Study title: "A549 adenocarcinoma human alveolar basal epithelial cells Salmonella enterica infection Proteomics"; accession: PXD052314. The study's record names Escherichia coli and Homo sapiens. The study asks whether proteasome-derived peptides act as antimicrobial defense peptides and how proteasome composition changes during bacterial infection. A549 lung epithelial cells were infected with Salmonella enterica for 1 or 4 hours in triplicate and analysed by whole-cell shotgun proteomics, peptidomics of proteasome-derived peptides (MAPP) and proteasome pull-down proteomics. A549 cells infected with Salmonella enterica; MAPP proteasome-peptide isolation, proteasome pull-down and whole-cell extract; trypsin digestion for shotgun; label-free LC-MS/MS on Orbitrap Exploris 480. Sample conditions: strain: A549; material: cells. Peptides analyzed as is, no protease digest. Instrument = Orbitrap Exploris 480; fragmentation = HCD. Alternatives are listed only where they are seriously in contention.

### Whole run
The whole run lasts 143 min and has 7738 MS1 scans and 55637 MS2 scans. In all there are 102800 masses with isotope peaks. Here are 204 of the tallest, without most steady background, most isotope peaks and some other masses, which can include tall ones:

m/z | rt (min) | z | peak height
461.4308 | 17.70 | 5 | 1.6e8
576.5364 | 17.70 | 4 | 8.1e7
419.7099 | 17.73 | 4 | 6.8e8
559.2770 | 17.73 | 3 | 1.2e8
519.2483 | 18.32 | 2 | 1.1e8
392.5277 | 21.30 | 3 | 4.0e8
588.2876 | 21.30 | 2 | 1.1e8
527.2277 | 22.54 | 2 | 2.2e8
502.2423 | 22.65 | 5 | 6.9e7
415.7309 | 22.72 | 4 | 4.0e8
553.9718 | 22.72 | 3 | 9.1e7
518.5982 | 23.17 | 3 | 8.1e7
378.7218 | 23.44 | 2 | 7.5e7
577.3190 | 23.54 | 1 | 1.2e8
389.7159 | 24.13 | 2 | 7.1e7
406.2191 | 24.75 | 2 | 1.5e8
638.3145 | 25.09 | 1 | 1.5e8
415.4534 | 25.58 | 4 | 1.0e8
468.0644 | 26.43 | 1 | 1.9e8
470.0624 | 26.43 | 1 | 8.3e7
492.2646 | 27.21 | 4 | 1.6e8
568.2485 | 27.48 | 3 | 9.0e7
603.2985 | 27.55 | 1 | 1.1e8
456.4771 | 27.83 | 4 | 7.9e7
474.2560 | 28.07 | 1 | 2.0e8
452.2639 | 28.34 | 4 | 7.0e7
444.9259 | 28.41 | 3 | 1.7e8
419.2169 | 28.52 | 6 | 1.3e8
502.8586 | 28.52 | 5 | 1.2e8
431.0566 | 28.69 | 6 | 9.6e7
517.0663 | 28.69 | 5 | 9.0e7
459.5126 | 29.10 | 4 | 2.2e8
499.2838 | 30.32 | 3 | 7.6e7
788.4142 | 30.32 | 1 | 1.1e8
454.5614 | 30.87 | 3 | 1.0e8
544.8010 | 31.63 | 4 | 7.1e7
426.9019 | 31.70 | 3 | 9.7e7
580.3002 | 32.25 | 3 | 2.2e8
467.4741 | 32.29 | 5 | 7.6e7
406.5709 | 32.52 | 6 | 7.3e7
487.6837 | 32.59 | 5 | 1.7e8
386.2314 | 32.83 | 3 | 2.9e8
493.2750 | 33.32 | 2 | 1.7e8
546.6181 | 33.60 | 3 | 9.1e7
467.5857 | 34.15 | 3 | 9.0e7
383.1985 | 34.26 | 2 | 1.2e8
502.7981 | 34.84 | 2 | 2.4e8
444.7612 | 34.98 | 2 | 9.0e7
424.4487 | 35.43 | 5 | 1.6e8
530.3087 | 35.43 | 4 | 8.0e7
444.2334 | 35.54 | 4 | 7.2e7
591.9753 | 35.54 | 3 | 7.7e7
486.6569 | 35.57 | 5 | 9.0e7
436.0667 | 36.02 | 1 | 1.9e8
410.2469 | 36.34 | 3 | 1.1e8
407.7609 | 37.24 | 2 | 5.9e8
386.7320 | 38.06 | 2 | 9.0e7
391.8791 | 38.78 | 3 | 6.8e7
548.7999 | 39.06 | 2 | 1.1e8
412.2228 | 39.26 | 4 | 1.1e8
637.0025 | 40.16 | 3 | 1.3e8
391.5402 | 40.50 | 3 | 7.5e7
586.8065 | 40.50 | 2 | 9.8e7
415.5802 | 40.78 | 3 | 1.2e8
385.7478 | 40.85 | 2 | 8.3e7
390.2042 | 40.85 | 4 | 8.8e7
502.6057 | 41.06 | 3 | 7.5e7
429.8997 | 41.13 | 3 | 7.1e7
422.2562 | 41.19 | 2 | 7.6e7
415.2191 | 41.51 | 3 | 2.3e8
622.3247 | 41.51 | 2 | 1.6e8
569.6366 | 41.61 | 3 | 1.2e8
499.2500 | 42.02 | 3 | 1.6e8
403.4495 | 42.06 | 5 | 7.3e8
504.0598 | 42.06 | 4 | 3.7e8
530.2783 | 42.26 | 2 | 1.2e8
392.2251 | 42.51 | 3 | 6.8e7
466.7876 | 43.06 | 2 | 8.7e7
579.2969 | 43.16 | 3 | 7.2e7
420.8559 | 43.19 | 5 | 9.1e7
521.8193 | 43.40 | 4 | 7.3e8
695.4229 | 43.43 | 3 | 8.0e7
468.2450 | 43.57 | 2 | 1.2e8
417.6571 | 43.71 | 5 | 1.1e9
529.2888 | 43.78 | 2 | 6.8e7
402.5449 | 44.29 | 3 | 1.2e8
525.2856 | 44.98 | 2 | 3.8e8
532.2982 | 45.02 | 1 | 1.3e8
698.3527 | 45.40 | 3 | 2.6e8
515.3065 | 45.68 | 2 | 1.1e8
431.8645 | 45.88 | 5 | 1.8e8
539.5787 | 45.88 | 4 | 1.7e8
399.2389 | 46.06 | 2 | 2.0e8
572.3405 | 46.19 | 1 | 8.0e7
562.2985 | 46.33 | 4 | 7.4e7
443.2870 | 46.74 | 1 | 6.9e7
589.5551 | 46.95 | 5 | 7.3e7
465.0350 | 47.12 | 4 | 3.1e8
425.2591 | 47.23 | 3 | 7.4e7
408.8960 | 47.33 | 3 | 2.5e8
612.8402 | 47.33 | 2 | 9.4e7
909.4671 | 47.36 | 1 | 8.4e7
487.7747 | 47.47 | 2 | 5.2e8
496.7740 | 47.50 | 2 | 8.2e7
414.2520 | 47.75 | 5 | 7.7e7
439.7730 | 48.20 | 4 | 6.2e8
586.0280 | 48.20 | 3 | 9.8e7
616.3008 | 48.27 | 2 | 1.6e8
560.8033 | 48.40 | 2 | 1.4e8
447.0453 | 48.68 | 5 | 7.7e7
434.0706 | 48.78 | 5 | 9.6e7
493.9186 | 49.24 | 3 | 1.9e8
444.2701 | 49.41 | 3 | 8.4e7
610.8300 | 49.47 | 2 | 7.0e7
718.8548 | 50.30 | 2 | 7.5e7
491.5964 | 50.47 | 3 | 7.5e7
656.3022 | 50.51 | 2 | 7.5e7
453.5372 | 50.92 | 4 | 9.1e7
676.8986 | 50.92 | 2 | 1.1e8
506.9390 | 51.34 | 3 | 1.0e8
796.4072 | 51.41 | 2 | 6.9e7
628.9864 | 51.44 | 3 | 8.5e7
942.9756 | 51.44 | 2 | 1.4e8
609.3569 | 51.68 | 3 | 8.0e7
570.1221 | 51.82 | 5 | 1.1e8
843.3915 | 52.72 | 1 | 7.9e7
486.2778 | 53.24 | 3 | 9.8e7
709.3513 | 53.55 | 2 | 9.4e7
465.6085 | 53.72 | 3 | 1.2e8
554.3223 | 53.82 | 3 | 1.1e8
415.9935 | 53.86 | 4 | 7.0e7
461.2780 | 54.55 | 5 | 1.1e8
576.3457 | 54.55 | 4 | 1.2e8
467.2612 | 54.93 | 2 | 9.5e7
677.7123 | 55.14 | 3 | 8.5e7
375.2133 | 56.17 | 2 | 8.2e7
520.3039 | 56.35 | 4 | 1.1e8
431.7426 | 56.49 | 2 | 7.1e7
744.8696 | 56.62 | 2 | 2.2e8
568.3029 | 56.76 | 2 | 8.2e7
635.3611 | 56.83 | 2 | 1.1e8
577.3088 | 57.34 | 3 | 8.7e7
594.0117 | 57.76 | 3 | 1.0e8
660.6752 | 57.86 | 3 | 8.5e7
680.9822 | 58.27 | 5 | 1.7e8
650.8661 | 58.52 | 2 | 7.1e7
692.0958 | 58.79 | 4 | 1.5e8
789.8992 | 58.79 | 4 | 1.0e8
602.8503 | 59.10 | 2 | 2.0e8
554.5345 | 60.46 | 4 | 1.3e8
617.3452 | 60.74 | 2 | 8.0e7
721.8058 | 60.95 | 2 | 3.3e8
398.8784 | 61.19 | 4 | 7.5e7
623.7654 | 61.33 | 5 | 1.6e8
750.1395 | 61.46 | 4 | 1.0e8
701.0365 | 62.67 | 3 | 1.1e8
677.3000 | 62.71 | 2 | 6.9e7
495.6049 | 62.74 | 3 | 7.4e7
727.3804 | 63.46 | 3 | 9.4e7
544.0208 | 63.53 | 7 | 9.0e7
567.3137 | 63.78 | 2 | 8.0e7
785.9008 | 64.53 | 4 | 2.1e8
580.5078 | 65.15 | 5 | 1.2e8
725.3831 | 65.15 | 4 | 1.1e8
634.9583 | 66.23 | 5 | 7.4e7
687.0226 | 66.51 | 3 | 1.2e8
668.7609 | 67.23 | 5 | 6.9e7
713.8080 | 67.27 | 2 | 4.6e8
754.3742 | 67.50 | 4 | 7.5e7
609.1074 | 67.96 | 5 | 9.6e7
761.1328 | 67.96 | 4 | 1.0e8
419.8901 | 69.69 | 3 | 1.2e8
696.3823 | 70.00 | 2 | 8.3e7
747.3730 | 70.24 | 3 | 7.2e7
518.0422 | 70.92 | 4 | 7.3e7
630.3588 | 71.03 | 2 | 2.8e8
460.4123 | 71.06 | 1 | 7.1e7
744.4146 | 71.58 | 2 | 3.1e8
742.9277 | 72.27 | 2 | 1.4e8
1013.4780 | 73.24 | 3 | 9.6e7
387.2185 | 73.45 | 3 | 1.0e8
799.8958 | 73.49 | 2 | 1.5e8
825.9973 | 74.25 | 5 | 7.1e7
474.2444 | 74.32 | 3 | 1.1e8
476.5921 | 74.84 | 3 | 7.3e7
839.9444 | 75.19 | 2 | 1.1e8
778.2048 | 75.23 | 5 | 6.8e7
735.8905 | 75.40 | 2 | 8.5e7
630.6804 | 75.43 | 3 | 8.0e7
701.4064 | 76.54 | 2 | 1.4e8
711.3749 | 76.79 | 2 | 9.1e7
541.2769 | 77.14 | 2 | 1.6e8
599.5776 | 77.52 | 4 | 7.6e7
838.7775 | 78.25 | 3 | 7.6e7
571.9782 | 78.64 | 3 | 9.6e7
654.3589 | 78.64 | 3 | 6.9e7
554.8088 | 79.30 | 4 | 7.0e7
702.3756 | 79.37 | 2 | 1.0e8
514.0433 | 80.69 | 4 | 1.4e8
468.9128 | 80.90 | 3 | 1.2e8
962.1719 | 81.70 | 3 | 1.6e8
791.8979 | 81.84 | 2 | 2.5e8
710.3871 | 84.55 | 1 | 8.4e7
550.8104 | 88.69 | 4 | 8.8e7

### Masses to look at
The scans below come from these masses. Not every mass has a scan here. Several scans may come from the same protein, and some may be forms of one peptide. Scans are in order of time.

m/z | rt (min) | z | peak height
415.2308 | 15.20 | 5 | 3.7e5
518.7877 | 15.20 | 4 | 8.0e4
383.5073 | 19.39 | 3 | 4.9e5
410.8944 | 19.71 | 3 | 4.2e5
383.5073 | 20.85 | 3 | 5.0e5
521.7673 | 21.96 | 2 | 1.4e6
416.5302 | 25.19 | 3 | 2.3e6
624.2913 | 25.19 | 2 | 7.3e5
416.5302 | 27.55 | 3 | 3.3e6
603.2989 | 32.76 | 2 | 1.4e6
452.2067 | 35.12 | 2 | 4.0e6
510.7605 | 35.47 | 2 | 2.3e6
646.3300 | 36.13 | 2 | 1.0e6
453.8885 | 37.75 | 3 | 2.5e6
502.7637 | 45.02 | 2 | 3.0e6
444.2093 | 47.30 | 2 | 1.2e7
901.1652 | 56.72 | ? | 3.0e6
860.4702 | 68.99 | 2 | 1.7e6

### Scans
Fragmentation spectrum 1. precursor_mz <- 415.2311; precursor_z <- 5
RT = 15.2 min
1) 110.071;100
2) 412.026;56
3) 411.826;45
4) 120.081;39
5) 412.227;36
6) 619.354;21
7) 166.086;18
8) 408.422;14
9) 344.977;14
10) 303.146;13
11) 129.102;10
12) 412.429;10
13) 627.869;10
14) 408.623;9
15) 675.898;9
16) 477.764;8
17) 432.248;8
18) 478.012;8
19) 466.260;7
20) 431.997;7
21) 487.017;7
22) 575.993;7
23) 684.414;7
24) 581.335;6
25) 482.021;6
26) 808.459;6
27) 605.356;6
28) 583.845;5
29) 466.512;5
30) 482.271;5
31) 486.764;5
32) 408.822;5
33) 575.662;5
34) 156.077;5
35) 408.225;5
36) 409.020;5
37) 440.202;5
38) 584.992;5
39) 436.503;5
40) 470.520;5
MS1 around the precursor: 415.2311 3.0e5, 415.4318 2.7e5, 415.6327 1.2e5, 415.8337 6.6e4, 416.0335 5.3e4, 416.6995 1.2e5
Ion assignments: imm(H) (110.071), imm(F) (120.081), y1 (166.086), y2 (303.146), prec-NH3^5 (411.826), prec-NH3^5 13C (412.026), prec-NH3^5 13C2 (412.227), prec-NH3^5 13C3 (412.429), y3 (440.202), b10-NH3++ (583.845), b11-NH3++ (619.354), b11++ (627.869), b12-NH3++ (675.898), b12++ (684.414), b14-NH3++ (808.459)
Rank 1: KRLEKRPSSTALHQHHF - probable
Protein: LIM domain-containing protein 1 (LIMD1, Q9UGP4)

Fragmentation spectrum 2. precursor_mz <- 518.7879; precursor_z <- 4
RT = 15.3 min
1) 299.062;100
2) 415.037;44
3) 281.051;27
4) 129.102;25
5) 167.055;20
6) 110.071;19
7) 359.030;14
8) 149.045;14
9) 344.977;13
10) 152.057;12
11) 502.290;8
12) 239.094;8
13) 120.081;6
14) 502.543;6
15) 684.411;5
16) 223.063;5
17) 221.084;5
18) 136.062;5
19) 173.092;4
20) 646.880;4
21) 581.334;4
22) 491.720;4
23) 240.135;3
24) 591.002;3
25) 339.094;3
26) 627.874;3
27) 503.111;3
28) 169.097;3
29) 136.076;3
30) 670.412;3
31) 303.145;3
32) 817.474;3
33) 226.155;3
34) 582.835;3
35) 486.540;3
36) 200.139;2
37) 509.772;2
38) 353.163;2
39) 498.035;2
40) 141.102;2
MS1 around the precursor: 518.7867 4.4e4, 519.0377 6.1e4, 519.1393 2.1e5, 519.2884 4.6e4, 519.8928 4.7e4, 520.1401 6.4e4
Same neutral mass as scan 1, at another charge and at about the same time. Recurring here: scan 1's b11++, b12++ and y2.
Ion assignments: imm(H) (110.071), imm(F) (120.081), y2 (303.145), y5++ (353.163), b13+++ (502.290), b11++ (627.874), b12++ (684.411)
Rank 1: KRLEKRPSSTALHQHHF - probable
Protein: LIM domain-containing protein 1 (LIMD1, Q9UGP4)

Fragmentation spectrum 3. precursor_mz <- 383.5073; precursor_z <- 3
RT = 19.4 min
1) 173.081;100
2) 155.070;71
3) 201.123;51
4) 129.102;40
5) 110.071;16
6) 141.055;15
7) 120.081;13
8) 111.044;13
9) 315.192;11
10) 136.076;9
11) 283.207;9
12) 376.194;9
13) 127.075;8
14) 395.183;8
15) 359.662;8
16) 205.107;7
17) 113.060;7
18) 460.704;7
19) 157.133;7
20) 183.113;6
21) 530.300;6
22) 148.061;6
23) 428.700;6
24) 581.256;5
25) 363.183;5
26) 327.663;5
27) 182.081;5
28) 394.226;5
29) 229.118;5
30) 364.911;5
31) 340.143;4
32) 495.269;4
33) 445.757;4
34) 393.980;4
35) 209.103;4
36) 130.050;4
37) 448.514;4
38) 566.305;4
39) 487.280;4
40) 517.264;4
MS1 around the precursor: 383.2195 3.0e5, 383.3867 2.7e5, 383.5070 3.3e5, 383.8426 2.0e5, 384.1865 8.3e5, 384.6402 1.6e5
Ion assignments: imm(H) (110.071), y1-H2O (130.050), y1 (148.061), a2 (201.123), y4-NH3++ (209.103), b2 (229.118), y6-CH4SO++ (327.663), int. MAH (340.143), y6++ (359.662), y3 (363.183), y7++ (395.183), y8-CH4SO++ (428.700), y8++ (460.704), y5-CH4SO (517.264), y5 (581.256)
Rank 1: DLMAHM(+15.99)ASKE - confident
Protein: Glyceraldehyde-3-phosphate dehydrogenase (GAPDH, P04406)

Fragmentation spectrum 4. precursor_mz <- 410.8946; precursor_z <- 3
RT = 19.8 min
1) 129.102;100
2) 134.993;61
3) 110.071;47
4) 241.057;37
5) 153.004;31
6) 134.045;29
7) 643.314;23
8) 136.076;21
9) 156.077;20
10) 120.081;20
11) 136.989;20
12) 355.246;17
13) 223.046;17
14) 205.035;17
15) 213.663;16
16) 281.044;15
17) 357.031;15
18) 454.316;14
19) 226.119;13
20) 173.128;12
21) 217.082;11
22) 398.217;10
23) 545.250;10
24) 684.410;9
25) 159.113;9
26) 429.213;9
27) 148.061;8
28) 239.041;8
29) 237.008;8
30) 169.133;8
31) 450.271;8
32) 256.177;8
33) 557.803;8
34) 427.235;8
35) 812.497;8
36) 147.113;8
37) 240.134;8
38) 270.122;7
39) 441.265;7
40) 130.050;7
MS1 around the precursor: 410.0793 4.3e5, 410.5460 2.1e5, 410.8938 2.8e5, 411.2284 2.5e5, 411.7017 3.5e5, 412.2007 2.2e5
Ion assignments: b2-NH3++ (120.081), y1 (134.045), y2-H2O (217.082), b2 (256.177), b3 (355.246), b8-H2O++ (441.265), b8++ (450.271), b4 (454.316), b6 (684.410), b7 (812.497)
Rank 1: VRVVTEKSPTD - confident
Protein: Drebrin-like protein (DBNL, Q9UJU6)

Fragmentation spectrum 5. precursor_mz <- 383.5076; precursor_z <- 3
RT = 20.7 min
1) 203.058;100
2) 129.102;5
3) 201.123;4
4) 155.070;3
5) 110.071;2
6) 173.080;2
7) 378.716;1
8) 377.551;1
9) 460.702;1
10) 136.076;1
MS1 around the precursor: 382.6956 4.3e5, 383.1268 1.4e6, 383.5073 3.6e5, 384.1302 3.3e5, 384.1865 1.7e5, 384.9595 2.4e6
Ion assignments: imm(H) (110.071), a2 (201.123), y8++ (460.702)
Rank 1: DLMAHM(+15.99)ASKE - unlikely; DLM(+15.99)AHMASKE - unlikely
The doubt is over which residue is modified.
Protein: Glyceraldehyde-3-phosphate dehydrogenase (GAPDH, P04406), if the peptide is right

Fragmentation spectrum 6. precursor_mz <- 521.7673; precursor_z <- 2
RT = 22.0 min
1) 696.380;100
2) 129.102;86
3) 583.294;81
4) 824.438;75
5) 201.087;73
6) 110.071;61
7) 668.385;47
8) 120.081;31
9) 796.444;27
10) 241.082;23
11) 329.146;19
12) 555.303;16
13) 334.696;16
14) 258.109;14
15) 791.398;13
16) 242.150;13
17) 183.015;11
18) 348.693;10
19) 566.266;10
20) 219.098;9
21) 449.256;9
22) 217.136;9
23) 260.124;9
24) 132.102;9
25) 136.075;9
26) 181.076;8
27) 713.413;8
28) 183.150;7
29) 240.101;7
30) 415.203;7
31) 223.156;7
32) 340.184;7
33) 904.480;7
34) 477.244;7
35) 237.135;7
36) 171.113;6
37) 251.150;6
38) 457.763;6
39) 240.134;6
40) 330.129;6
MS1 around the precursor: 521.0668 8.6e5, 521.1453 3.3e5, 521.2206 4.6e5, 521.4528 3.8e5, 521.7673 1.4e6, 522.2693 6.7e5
Ion assignments: y2-H2O (201.087), y2 (219.098), int. LQ (242.150), int. QE (258.109), y3-H2O (329.146), y3-NH3 (330.129), b7-NH3++ (340.184), b7++ (348.693), b4 (415.203), b9++ (477.244), a6 (555.303), b6-NH3 (566.266), b6 (583.294), a7 (668.385), b7 (696.380), a8 (796.444), b8 (824.438)
Rank 1: SRNGPALQEA - confident
Protein: Drebrin-like protein (DBNL, Q9UJU6)

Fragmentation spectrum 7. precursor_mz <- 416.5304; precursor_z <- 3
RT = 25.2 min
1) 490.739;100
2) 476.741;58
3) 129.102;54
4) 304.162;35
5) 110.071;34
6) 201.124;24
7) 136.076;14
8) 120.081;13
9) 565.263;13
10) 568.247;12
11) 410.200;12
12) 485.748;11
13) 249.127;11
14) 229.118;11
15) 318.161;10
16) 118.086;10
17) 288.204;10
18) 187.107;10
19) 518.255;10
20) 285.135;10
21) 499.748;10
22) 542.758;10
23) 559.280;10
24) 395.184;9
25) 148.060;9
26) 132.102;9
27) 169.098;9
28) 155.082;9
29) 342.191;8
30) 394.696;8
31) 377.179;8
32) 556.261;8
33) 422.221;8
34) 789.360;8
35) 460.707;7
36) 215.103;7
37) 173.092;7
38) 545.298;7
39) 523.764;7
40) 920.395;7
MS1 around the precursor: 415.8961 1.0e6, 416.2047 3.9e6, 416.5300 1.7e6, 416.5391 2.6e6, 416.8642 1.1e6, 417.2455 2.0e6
Relative to scan 3, the neutral mass is about 99.07 Da heavier. The peaks in common include that scan's y1, y7++ and y8++.
Ion assignments: imm(H) (110.071), y1 (148.060), y3-H2O++ (173.092), a2 (187.107), b2 (215.103), y7++ (395.184), y8++ (460.707), y7 (789.360), y8 (920.395)
Rank 1: VDLMAHM(+15.99)ASKE - likely; VDLM(+15.99)AHMASKE - unlikely
The doubt is over which residue is modified.
Protein: Glyceraldehyde-3-phosphate dehydrogenase (GAPDH, P04406)

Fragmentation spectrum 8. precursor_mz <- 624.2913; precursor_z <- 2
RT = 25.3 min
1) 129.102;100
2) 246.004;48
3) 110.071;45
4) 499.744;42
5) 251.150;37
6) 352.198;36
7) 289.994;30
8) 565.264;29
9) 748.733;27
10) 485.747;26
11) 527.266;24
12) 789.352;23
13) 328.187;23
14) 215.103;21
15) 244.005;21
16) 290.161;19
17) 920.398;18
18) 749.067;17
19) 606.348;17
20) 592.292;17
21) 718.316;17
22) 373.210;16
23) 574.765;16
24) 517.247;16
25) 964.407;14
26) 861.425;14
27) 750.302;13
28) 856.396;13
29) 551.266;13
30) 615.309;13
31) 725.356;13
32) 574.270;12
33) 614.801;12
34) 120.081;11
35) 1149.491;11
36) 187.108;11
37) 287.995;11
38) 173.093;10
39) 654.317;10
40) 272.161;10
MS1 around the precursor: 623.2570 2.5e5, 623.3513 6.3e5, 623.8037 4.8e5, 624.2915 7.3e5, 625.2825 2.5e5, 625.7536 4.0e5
Ion assignments: imm(H) (110.071), a2 (187.108), b2 (215.103), b3 (328.187), y9++ (517.247), y10++ (574.765), prec-CH4SO++ (592.292), y6 (718.316), y7-CH4SO (725.356), y7 (789.352), y8-CH4SO (856.396), y8 (920.398)
Rank 1: VDLMAHM(+15.99)ASKE - probable
Protein: Glyceraldehyde-3-phosphate dehydrogenase (GAPDH, P04406)

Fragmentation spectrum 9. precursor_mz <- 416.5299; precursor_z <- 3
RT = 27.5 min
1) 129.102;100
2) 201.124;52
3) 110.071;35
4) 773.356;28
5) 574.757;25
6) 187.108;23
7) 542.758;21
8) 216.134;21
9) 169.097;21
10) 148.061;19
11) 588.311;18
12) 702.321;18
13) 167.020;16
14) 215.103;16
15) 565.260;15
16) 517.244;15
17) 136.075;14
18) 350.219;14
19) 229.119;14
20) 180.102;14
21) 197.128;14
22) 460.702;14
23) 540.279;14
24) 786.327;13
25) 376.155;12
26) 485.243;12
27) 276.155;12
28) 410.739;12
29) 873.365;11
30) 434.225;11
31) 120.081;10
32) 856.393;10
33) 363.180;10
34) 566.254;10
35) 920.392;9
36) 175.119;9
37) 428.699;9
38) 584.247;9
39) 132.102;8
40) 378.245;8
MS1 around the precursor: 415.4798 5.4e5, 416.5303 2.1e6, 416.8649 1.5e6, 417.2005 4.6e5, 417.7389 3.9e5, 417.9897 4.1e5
Same neutral mass as scan 8, at another charge, but 2 min later. A modification may sit on another residue here, which would move the fragments between the two sites. The peaks in common include scan 8's b2, y8, y9++ and y10++.
Ion assignments: imm(H) (110.071), y1 (148.061), a2 (187.108), b2 (215.103), y2 (276.155), y3 (363.180), int. DLM(+15.99) (376.155), y8-CH4SO++ (428.699), y4 (434.225), y8++ (460.702), y9-CH4SO++ (485.243), y9++ (517.244), y10-CH4SO++ (542.758), y5 (565.260), y10-NH3++ (566.254), y10++ (574.757), y6 (702.321), y7 (773.356), y8-CH4SO (856.393), y8 (920.392)
Rank 1: VDLM(+15.99)AHMASKE - confident
Protein: Glyceraldehyde-3-phosphate dehydrogenase (GAPDH, P04406)

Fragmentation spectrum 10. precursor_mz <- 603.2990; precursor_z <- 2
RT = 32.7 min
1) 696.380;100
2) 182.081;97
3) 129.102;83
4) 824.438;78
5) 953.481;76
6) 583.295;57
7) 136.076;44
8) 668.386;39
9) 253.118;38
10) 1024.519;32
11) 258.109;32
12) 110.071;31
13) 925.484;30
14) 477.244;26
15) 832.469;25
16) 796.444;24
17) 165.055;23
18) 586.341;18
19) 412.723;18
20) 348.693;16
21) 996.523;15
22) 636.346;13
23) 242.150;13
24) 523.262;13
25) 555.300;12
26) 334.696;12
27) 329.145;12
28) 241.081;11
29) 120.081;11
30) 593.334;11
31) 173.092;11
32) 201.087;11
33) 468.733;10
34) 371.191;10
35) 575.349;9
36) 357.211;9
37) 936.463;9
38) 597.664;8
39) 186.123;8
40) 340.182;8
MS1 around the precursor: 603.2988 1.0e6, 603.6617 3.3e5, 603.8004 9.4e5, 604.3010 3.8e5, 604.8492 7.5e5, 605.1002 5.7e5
Compared with scan 6, this peptide measures about 163.06 Da heavier. The peaks in common include that scan's b6, b7, b7++, b8 and b9++.
Ion assignments: imm(Y) (136.076), int. EA-CO (173.092), y1 (182.081), int. EA (201.087), int. LQ (242.150), y2 (253.118), int. QE (258.109), int. QEA (329.145), b7-NH3++ (340.182), b7++ (348.693), int. LQE (371.191), b8++ (412.723), b9-NH3++ (468.733), b9++ (477.244), a6 (555.300), b6 (583.295), a7 (668.386), b7 (696.380), a8 (796.444), b8 (824.438), a9 (925.484), b9-NH3 (936.463), b9 (953.481), a10 (996.523), b10 (1024.519)
Rank 1: SRNGPALQEAY - confident
Protein: Drebrin-like protein (DBNL, Q9UJU6)

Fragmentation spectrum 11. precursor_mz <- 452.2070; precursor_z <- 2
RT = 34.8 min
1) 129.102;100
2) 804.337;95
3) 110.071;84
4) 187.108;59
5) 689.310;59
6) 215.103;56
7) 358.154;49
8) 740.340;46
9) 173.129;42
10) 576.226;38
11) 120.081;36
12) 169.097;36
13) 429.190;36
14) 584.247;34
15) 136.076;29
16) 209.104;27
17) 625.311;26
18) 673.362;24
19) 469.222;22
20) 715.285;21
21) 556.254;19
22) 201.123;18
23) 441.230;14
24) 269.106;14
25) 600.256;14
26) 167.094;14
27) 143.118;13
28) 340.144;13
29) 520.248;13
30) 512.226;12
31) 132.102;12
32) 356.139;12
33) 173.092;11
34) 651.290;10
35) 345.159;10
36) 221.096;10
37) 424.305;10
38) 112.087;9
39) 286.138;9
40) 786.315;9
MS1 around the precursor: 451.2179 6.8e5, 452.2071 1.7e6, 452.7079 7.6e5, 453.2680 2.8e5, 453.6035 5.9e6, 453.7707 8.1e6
Compared with scan 9, the neutral mass is about 344.17 Da lighter. Shared peaks include scan 9's b2. Shifted by that mass, divided by the ion's charge: scan 9's y5 to 221.096 (y2 here), y6 to 358.154 (y3 here), y7 to 429.190 (y4 here), y8 to 576.226 (y5 here), y9++ to 345.159 (y6++ here).
Ion assignments: imm(H) (110.071), a2 (187.108), int. AH (209.104), b2 (215.103), y2 (221.096), int. HM (269.106), y3-H2O (340.144), y6++ (345.159), int. M(+15.99)AH (356.139), y3 (358.154), y4 (429.190), int. LM(+15.99)AH (469.222), y5-CH4SO (512.226), y5 (576.226), y6-CH4SO (625.311), y6 (689.310), y7-CH4SO (740.340), y7 (804.337)
Rank 1: VDLM(+15.99)AHMA - confident
Protein: Glyceraldehyde-3-phosphate dehydrogenase (GAPDH, P04406)

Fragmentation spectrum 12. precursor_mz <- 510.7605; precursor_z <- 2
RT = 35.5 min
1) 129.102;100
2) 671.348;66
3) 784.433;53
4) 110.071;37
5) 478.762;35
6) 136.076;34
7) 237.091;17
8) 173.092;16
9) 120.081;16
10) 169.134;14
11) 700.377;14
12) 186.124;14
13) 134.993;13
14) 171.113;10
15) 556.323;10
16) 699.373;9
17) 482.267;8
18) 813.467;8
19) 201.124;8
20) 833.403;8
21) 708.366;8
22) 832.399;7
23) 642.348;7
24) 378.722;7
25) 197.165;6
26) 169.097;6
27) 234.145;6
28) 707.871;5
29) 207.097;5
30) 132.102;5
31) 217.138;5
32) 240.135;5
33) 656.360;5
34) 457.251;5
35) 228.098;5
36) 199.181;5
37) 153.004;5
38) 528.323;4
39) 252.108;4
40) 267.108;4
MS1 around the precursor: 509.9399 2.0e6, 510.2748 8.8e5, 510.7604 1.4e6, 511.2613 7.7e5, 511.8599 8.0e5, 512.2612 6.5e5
Ion assignments: y2-CH4SO (173.092), y2 (237.091), b4 (457.251), prec-CH4SO++ (478.762), a5 (528.323), b5 (556.323), b6 (671.348), b7 (784.433)
Rank 1: SNRVVDLM(+15.99)A - confident
Protein: Glyceraldehyde-3-phosphate dehydrogenase (GAPDH, P04406)

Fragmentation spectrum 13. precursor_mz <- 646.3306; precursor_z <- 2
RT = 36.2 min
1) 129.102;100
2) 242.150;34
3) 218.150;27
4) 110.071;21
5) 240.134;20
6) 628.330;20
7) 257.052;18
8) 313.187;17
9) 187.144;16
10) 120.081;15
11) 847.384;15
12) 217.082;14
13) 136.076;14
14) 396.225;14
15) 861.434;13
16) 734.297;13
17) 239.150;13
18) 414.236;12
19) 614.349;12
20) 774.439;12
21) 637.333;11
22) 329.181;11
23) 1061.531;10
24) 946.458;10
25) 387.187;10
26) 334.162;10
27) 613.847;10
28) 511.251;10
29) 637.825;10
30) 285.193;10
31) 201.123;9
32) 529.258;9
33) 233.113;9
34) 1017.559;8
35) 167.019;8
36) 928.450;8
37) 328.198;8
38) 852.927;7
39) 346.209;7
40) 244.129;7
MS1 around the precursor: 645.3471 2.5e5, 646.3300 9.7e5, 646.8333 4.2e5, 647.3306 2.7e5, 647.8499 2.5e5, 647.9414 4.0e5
Ion assignments: y2-NH3 (201.123), y2 (218.150), y3-H2O (328.198), y3-NH3 (329.181), y3 (346.209), prec-H2O++ (637.333), prec-NH3++ (637.825), b6 (734.297), y7 (774.439), b7 (847.384), b8-H2O (928.450), b8 (946.458), y9 (1017.559)
Rank 1: (+42.01)-TMDKSELVQKA - confident
Protein: 14-3-3 protein beta/alpha (YWHAB, P31946)

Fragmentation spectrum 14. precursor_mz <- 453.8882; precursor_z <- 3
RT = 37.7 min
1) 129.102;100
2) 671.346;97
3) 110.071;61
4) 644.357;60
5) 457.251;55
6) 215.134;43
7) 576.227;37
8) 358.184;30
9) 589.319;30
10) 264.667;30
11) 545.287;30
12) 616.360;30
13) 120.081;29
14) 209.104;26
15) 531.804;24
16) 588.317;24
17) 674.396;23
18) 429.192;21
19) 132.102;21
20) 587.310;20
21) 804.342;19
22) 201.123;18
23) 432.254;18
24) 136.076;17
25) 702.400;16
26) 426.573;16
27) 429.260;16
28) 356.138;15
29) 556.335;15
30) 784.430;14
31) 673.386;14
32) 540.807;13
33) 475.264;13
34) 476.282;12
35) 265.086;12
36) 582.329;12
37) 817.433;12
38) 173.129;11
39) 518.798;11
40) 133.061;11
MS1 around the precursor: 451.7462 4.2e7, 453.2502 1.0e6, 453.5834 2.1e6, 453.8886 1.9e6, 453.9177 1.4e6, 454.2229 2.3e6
Against scan 12, this peptide measures about 339.14 Da heavier. Shared peaks include scan 12's b4, b6 and b7. Shifted by that mass: that scan's y2 to 576.227 (y5 here).
Ion assignments: imm(H) (110.071), int. M(+15.99)AH (356.138), b3 (358.184), y4 (429.192), a4 (429.260), b4 (457.251), y5 (576.227), b6 (671.346), b7 (784.430), y7 (804.342)
Rank 1: SNRVVDLM(+15.99)AHMA - likely; SNRVVDLMAHM(+15.99)A - unlikely
The doubt is over which residue is modified.
Protein: Glyceraldehyde-3-phosphate dehydrogenase (GAPDH, P04406)

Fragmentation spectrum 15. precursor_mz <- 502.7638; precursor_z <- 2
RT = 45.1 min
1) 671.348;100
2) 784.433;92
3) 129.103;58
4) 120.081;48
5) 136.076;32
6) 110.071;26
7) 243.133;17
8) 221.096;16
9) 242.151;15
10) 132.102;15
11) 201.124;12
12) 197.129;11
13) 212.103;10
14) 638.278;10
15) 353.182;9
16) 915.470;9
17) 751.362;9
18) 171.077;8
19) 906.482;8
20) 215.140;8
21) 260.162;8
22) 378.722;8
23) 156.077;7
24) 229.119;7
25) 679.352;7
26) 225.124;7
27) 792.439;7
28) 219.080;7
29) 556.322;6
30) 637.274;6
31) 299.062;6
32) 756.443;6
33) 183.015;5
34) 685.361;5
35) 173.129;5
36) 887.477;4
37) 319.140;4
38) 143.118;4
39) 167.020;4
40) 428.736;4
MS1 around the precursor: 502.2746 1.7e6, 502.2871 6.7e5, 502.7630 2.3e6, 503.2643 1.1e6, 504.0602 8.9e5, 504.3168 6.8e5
Against scan 12, this peptide measures about 15.99 Da lighter. Recurring here: that scan's b5, b6 and b7. Shifted by that mass: that scan's y2 to 221.096.
Ion assignments: y2 (221.096), b5 (556.322), b6 (671.348), b7 (784.433), a8 (887.477), b8 (915.470)
Rank 1: SNRVVDLMA - confident
Protein: Glyceraldehyde-3-phosphate dehydrogenase (GAPDH, P04406)

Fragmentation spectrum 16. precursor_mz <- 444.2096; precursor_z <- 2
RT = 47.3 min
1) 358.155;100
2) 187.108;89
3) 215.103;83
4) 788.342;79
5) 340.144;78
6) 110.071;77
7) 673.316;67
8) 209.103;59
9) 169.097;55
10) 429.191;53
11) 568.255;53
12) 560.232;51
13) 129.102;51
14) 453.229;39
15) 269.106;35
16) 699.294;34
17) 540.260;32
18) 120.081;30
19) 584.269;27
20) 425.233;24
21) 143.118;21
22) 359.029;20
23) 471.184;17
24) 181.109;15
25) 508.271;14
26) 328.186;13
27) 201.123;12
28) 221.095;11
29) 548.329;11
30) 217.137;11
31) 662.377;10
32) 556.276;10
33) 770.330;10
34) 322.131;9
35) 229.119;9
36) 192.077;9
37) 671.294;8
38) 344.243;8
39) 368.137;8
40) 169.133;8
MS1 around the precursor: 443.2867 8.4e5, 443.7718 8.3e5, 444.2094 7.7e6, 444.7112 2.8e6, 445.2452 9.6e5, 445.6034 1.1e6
Against scan 11, this peptide measures about 15.99 Da lighter. Shared peaks include that scan's b2, y2, y3 and y4. Moved by the same mass: that scan's y5 to 560.232, y6 to 673.316, y7 to 788.342.
Ion assignments: imm(H) (110.071), int. AH-CO (181.109), a2 (187.108), int. DL-CO (201.123), int. AH (209.103), b2 (215.103), y2 (221.095), int. DL (229.119), int. HM (269.106), b3 (328.186), y3-H2O (340.144), y3 (358.155), y4 (429.191), int. LMAH (453.229), int. MAHM (471.184), y5 (560.232), y6 (673.316), y7-H2O (770.330), y7 (788.342)
Rank 1: VDLMAHMA - confident
Protein: Glyceraldehyde-3-phosphate dehydrogenase (GAPDH, P04406)

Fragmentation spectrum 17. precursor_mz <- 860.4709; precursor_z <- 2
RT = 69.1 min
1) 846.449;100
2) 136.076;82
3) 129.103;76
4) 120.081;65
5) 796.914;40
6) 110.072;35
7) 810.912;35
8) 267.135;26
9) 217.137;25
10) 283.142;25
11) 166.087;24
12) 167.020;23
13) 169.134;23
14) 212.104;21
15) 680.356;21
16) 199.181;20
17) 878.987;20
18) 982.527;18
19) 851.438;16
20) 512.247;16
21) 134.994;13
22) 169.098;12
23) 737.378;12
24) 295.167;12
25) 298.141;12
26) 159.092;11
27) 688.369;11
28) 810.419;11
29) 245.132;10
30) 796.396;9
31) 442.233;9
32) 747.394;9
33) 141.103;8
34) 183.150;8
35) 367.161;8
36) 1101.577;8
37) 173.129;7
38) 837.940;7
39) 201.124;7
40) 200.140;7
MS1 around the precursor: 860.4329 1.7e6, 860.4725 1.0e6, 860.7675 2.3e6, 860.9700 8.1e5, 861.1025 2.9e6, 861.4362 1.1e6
Ion assignments: imm(F) (120.081), imm(Y) (136.076), a2 (199.181), int. PNA (283.142), y2 (295.167), y3 (442.233), int. PNATQ (512.247), int. PESKVF (688.369), y13++ (747.394), y8 (982.527)
Rank 1: LIPNATQPESKVFYL - probable
Protein: 14-3-3 protein beta/alpha (YWHAB, P31946)

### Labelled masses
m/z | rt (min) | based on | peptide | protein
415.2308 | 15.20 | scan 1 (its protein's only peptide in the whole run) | KRLEKRPSSTALHQHHF | LIMD1 (rests on one peptide)
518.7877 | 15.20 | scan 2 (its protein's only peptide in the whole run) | KRLEKRPSSTALHQHHF | LIMD1 (rests on one peptide)
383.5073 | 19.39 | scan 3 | DLMAHM(+15.99)ASKE | GAPDH
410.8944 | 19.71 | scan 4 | VRVVTEKSPTD | DBNL
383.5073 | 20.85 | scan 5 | DLMAHM(+15.99)ASKE (only a guess) | GAPDH, if the peptide is right
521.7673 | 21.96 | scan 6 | SRNGPALQEA | DBNL
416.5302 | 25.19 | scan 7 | VDLMAHM(+15.99)ASKE (site uncertain) | GAPDH
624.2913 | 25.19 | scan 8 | VDLMAHM(+15.99)ASKE | GAPDH
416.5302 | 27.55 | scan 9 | VDLM(+15.99)AHMASKE | GAPDH
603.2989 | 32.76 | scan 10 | SRNGPALQEAY | DBNL
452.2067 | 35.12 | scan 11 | VDLM(+15.99)AHMA | GAPDH
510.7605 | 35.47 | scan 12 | SNRVVDLM(+15.99)A | GAPDH
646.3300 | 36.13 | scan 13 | (+42.01)-TMDKSELVQKA | YWHAB
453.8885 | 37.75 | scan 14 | SNRVVDLM(+15.99)AHMA (site uncertain) | GAPDH
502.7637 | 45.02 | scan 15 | SNRVVDLMA | GAPDH
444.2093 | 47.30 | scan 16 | VDLMAHMA | GAPDH
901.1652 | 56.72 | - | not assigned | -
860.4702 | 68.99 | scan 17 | LIPNATQPESKVFYL | YWHAB

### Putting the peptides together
- Scans 3, 7, 8, 9, 11, 12, 14, 15 and 16: 5 peptides of Glyceraldehyde-3-phosphate dehydrogenase (GAPDH, P04406). These scans cover residues 321-335 of its 335 residues. Scan 5 may belong here too.
- Scans 4, 6 and 10: 3 peptides of Drebrin-like protein (DBNL, Q9UJU6). These scans cover residues 6-27 of its 430 residues.
- Scans 13 and 17: 2 peptides of 14-3-3 protein beta/alpha (YWHAB, P31946). These scans cover residues 2-12 and 107-121 of its 246 residues.